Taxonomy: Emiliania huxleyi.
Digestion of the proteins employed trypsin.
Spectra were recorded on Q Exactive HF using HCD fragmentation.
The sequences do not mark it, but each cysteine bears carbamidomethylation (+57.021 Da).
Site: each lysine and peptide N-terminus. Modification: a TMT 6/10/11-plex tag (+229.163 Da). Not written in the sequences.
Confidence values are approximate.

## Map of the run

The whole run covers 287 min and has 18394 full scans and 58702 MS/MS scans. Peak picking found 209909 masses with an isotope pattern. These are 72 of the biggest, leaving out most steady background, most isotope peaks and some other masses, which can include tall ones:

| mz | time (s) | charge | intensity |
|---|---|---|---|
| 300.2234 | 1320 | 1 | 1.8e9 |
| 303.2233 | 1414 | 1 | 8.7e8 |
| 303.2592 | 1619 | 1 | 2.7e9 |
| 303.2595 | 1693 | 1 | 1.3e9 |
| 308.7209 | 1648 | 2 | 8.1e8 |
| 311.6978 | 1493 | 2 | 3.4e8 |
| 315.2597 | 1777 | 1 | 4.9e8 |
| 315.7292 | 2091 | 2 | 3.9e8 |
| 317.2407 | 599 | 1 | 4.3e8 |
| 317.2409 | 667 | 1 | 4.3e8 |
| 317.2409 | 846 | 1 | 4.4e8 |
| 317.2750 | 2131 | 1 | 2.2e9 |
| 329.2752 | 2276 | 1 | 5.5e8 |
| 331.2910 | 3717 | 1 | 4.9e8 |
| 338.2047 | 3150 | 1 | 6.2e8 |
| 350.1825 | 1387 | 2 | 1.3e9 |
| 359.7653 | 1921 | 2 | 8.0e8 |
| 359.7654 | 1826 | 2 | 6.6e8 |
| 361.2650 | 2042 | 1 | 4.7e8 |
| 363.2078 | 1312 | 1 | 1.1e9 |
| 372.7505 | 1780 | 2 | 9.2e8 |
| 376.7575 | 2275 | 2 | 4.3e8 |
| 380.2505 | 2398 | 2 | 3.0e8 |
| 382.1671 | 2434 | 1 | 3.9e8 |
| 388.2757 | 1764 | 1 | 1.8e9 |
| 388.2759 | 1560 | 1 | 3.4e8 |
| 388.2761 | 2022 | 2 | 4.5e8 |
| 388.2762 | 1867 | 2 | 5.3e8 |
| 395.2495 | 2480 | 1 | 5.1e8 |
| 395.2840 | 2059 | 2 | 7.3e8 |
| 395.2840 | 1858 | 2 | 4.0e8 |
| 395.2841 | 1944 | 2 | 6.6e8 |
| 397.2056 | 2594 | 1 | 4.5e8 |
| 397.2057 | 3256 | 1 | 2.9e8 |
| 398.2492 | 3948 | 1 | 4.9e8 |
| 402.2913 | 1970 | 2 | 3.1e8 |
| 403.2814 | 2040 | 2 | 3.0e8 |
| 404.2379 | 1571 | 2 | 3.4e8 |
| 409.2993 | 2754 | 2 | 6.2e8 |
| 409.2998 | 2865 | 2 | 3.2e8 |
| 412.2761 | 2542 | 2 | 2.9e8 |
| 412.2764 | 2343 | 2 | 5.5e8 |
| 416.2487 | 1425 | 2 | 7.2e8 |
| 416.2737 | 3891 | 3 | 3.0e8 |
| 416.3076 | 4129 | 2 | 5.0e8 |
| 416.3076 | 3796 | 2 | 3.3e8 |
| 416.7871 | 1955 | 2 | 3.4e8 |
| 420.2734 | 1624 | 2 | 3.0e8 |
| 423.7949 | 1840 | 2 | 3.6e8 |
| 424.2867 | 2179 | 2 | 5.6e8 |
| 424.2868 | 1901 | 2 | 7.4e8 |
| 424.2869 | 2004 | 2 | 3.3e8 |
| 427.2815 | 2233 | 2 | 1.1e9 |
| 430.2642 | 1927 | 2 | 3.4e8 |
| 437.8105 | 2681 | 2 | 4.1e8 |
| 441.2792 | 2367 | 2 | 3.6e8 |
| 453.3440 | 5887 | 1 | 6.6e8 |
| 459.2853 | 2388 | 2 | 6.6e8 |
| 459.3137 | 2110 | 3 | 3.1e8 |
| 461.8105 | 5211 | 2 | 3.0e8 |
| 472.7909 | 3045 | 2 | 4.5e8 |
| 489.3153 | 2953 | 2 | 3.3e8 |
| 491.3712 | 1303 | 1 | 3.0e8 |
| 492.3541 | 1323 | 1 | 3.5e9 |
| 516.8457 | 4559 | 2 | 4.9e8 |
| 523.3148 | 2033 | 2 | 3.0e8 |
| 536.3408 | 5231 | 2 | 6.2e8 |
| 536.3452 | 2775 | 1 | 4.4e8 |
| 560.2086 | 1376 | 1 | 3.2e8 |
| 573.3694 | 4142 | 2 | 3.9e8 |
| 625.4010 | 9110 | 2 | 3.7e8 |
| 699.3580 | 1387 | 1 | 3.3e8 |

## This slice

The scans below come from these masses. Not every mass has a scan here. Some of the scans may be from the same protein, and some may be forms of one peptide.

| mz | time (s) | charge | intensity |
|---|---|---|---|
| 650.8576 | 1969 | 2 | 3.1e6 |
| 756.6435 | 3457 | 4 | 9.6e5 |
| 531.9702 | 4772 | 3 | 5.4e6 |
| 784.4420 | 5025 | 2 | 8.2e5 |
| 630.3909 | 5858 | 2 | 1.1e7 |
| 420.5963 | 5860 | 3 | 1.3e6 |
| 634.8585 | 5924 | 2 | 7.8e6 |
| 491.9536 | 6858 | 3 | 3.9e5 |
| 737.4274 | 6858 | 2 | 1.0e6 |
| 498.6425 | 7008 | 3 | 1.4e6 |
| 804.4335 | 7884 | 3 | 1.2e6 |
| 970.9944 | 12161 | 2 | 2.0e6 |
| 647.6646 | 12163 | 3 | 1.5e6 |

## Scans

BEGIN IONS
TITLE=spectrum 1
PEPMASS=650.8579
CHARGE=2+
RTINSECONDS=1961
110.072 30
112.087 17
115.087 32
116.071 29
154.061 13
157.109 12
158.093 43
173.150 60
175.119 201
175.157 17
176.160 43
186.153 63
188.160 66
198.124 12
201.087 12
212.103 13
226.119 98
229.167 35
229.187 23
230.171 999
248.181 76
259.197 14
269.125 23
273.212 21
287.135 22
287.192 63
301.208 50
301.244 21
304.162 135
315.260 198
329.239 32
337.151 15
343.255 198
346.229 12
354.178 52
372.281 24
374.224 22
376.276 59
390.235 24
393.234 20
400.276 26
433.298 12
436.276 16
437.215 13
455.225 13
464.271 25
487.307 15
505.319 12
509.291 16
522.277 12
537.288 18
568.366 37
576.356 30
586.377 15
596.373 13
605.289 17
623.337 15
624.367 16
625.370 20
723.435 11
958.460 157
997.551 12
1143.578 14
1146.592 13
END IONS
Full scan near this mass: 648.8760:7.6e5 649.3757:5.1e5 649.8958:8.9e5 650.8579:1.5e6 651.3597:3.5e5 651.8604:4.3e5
Sequences that fit:
1. LPQQTAEER: firm, 99%
Source protein: NAD(P)-binding domain-containing protein (EMIHUDRAFT_433662, R1DSY9)
Explained peaks: 230.17 tag ion; 175.12 y1; 343.26 b1; 315.26 a1; 958.46 y8; 304.16 y2; 354.18 int PQQ; 158.09 y1-NH3; 568.37 b3; 287.14 y2-NH3; 605.29 y5; 112.09 imm. R-NH3; 455.23 int PQQT; 997.55 b7; 157.11 y1-H2O

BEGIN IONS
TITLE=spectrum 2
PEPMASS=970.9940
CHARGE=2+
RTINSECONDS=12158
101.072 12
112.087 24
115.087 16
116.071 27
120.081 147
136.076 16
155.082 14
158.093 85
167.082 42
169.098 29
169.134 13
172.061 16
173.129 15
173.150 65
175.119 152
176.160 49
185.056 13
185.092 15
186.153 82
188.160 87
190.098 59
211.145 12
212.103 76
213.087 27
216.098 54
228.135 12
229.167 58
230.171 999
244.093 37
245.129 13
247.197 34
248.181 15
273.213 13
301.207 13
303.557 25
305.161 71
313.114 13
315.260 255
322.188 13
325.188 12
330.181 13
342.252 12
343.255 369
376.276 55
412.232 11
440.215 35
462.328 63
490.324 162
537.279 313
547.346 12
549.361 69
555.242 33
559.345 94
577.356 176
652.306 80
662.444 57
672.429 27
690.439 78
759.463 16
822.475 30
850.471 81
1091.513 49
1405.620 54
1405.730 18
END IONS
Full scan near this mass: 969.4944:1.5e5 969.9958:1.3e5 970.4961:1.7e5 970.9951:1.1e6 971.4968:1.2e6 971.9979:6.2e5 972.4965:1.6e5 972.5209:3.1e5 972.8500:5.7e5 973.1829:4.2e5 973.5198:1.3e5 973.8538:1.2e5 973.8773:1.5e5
Sequences that fit:
1. LFSLCPNLDDSQFR: firm, 99%
Source protein: NAD(P)-binding domain-containing protein (EMIHUDRAFT_433662, R1DSY9)
Explained peaks: 230.17 tag ion; 343.26 b1; 537.28 y4; 315.26 a1; 577.36 b3; 490.32 b2; 175.12 y1; 120.08 imm. F; 559.35 b3-H2O; 158.09 y1-NH3; 850.47 b5; 652.31 y5; 690.44 b4; 212.10 int PN; 305.16 y2-NH3; 549.36 a3; 462.33 a2; 662.44 a4; 216.10 int SQ; 1091.51 y9; 440.22 int PNLD; 555.24 int PNLDD; 822.48 a5; 672.43 b4-H2O; 112.09 imm. R-NH3; 322.19 y2; 101.07 imm. Q; 325.19 int PNL; 228.14 int NL

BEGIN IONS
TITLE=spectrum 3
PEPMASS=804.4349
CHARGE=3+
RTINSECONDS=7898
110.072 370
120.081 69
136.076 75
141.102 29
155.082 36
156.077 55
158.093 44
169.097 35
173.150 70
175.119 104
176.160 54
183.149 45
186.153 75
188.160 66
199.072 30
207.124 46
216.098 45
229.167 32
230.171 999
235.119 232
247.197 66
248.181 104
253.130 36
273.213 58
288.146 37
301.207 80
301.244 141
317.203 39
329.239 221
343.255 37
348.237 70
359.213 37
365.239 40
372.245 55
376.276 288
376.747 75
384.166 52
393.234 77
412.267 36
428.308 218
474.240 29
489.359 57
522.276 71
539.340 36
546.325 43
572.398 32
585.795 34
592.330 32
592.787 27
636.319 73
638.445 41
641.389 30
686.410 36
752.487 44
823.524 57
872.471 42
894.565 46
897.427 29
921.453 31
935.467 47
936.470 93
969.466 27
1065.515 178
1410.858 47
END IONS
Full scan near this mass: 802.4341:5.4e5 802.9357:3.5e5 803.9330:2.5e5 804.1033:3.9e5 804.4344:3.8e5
Sequences that fit:
1. VVPIGGAANTVHPATGYQLCR at M+1: good, 90%
Source protein: lycopene beta-cyclase (EMIHUDRAFT_448849, R1DVT3)
Explained peaks: 230.17 tag ion; 110.07 imm. H; 329.24 b1; 428.31 b2; 1065.52 y9; 301.24 a1; 175.12 y1; 136.08 imm. Y; 823.52 b7; 894.57 b8; 752.49 b6; 158.09 y1-NH3; 638.45 b4; 897.43 y7; 592.79 y10-H2O++

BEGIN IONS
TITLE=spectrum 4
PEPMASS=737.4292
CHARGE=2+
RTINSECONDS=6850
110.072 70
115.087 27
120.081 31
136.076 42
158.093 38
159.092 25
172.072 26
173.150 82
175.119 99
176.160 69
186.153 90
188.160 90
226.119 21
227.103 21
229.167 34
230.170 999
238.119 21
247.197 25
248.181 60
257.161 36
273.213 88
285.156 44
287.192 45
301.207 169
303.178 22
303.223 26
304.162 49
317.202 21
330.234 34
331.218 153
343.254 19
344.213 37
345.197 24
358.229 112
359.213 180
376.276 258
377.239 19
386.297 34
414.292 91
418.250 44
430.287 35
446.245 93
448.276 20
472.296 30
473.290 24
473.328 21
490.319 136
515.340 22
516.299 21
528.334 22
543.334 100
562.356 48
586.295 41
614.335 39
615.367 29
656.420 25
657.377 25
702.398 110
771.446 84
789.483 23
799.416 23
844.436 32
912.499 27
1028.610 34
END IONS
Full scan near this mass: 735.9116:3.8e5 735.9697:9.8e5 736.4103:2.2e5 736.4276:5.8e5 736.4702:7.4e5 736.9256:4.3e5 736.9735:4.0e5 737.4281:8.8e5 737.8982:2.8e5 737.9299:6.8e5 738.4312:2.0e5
Sequences that fit:
1. ESPAAGGLWK: firm, 99%
Source protein: lycopene beta-cyclase (EMIHUDRAFT_448849, R1DVT3)
Explained peaks: 230.17 tag ion; 376.28 y1; 359.21 b1; 331.22 a1; 446.25 b2; 562.36 y2; 418.25 a2; 614.34 b4; 1028.61 y8; 912.50 b8; 159.09 imm. W; 789.48 y5; 799.42 b7

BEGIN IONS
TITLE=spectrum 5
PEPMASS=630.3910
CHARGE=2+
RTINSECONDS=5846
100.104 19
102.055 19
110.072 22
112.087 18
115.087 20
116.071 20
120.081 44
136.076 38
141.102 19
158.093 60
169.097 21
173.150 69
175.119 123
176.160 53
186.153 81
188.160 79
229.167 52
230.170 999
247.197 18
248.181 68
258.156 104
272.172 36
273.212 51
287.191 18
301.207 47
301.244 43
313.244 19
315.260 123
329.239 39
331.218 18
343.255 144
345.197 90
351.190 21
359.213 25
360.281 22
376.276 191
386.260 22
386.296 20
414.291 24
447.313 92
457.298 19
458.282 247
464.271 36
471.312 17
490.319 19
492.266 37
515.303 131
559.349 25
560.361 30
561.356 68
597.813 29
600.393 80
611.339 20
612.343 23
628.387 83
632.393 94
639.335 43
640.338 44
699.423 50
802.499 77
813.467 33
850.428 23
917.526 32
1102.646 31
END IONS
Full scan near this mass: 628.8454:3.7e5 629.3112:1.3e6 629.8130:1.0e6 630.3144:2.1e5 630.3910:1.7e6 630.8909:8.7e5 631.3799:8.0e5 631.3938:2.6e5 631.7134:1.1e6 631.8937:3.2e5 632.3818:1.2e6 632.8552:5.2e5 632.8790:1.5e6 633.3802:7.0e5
Sequences that fit:
1. LDGIANAK: firm, 99%
Source protein: NAD(P)-binding domain-containing protein (EMIHUDRAFT_433662, R1DSY9)
Explained peaks: 230.17 tag ion; 458.28 b2; 376.28 y1; 343.26 b1; 515.30 b3; 315.26 a1; 632.39 y4; 447.31 y2; 628.39 b4; 600.39 a4; 802.50 y6; 561.36 y3; 699.42 b5; 813.47 b6; 917.53 y7

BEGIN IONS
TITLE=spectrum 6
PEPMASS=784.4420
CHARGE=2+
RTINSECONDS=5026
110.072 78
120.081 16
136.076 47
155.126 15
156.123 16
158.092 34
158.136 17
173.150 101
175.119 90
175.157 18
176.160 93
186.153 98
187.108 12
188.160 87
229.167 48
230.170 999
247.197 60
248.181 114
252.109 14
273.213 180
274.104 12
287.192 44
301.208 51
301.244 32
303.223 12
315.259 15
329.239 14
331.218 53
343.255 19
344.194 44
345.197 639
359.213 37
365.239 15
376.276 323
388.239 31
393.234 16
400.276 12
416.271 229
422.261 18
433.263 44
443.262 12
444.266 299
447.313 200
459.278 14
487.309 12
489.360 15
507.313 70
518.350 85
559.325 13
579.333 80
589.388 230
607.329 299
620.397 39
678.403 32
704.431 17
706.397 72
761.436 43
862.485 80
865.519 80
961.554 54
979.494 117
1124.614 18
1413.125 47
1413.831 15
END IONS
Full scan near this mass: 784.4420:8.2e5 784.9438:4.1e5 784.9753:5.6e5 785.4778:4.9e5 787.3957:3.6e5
Sequences that fit:
1. DVYVTGDAAAK: firm, 99%
Source protein: lycopene beta-cyclase (EMIHUDRAFT_448849, R1DVT3)
Explained peaks: 230.17 tag ion; 345.20 b1; 376.28 y1; 444.27 b2; 607.33 b3; 589.39 y4; 416.27 a2; 447.31 y2; 979.49 b7; 518.35 y3; 862.49 y7; 579.33 a3; 706.40 b4; 961.55 y8; 136.08 imm. Y; 344.19 y5-NH3++; 761.44 y6; 678.40 a4; 1124.61 y9; 274.10 int TGD

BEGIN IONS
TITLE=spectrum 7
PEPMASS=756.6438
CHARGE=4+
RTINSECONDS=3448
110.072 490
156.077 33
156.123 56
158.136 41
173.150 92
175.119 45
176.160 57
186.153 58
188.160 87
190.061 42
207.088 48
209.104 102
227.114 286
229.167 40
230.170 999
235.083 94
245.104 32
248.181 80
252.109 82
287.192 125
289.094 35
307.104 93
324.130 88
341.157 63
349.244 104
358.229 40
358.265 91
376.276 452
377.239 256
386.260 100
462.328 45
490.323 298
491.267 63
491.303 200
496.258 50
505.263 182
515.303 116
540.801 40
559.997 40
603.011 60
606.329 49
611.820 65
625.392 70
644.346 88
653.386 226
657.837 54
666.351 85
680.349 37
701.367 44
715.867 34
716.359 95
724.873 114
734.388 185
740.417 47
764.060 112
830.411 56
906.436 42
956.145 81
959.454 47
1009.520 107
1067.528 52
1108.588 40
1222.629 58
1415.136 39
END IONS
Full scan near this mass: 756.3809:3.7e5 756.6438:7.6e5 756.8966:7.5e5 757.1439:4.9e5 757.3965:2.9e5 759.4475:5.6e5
Sequences that fit:
1. GVEEGEEEEEGKKGDGADDK: firm, 99%
Source protein: NAD(P)-binding domain-containing protein (EMIHUDRAFT_433662, R1DSY9)
Explained peaks: 230.17 tag ion; 376.28 y1; 491.30 y2; 734.39 y5; 287.19 b1; 515.30 b3; 764.06 b15+++; 386.26 b2; 358.27 a2; 644.35 b4; 603.01 y11+++; 830.41 b6; 606.33 y3; 959.45 b7; 701.37 b5; 906.44 y7; 560.00 y10+++

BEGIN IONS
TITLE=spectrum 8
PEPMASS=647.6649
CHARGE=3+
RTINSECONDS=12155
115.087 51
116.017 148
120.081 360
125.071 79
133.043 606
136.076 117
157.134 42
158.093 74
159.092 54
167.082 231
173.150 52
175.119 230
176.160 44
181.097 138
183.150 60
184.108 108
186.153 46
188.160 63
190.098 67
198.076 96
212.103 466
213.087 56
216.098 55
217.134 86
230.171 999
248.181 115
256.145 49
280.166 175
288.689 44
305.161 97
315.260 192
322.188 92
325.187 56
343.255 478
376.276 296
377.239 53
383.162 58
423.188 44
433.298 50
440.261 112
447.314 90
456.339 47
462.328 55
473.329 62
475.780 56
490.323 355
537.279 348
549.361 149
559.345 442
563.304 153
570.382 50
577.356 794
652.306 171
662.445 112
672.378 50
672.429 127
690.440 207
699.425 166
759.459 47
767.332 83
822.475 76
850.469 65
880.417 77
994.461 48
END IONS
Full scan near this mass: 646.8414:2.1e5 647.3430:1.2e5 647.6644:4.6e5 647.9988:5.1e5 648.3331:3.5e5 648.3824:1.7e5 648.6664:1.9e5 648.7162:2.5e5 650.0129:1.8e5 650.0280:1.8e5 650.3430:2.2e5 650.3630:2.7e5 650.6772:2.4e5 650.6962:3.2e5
The same neutral mass as scan 2, in a different charge state and at about the same time. Recurring here: scan 2's b2, b3, b4, b5, y1, y2, y4 and y5.
Sequences that fit:
1. LFSLCPNLDDSQFR: firm, 99%
Source protein: NAD(P)-binding domain-containing protein (EMIHUDRAFT_433662, R1DSY9)
Explained peaks: 230.17 tag ion; 577.36 b3; 133.04 imm. C(cam); 343.26 b1; 212.10 int PN; 559.35 b3-H2O; 120.08 imm. F; 490.32 b2; 537.28 y4; 175.12 y1; 690.44 b4; 315.26 a1; 652.31 y5; 549.36 a3; 672.43 b4-H2O; 662.45 a4; 184.11 int PN-CO; 305.16 y2-NH3; 322.19 y2; 767.33 y6; 880.42 y7; 822.48 a5; 158.09 y1-NH3; 850.47 b5; 325.19 int PNL; 462.33 a2; 216.10 int SQ; 994.46 y8

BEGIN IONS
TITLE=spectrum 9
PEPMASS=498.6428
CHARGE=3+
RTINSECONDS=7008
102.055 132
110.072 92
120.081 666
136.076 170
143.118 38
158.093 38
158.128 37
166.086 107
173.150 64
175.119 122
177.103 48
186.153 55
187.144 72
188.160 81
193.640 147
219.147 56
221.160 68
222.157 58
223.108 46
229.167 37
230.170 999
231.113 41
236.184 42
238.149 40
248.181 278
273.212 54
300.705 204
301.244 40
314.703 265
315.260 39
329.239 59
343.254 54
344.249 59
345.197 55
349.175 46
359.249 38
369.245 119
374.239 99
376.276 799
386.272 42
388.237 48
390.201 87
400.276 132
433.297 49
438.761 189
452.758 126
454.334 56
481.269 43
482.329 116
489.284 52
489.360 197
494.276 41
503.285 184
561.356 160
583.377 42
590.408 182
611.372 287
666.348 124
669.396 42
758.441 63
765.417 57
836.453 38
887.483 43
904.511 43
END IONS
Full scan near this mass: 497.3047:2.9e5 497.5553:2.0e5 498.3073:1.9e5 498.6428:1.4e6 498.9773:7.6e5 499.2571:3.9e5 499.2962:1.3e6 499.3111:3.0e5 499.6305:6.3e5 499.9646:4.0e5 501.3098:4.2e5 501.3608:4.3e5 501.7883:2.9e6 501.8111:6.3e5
Sequences that fit:
1. RLEFETLK: firm, 99%
Source protein: lycopene beta-cyclase (EMIHUDRAFT_448849, R1DVT3)
Explained peaks: 230.17 tag ion; 376.28 y1; 120.08 imm. F; 611.37 b3-NH3; 314.70 b3++; 489.36 y2; 503.29 b6++; 590.41 y3; 193.64 b1++; 102.06 imm. E; 452.76 b5++; 482.33 b2-NH3; 390.20 int LEF; 758.44 b4-NH3; 489.28 y6-H2O++; 388.24 b4++; 904.51 b5; 887.48 b5-NH3; 386.27 b1; 494.28 b6-H2O++; 359.25 y1-NH3

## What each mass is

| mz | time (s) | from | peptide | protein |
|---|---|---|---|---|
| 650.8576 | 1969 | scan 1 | LPQQTAEER | NAD(P)-binding domain-containing protein (R1DSY9) |
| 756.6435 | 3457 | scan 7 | GVEEGEEEEEGKKGDGADDK | NAD(P)-binding domain-containing protein (R1DSY9) |
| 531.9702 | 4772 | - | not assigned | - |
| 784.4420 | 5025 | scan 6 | DVYVTGDAAAK | lycopene beta-cyclase (R1DVT3) |
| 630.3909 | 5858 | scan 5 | LDGIANAK | NAD(P)-binding domain-containing protein (R1DSY9) |
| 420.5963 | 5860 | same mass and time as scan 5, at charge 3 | LDGIANAK | NAD(P)-binding domain-containing protein (R1DSY9) |
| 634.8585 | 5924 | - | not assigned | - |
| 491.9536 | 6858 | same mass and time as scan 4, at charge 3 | ESPAAGGLWK | lycopene beta-cyclase (R1DVT3) |
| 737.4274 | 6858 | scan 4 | ESPAAGGLWK | lycopene beta-cyclase (R1DVT3) |
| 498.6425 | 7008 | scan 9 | RLEFETLK | lycopene beta-cyclase (R1DVT3) |
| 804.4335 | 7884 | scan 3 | VVPIGGAANTVHPATGYQLCR at M+1 | lycopene beta-cyclase (R1DVT3) |
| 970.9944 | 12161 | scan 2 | LFSLCPNLDDSQFR | NAD(P)-binding domain-containing protein (R1DSY9) |
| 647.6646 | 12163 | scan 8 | LFSLCPNLDDSQFR | NAD(P)-binding domain-containing protein (R1DSY9) |

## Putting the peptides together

- Scans 1, 2, 5, 7 and 8: 4 peptides of NAD(P)-binding domain-containing protein (EMIHUDRAFT_433662, R1DSY9). These scans cover residues 220-233, 290-298, 311-318 and 345-364 of its 382 residues.
- Scans 3, 4, 6 and 9: 4 peptides of lycopene beta-cyclase (EMIHUDRAFT_448849, R1DVT3). These scans cover residues 238-247, 333-340, 380-400 and 564-574 of its 614 residues.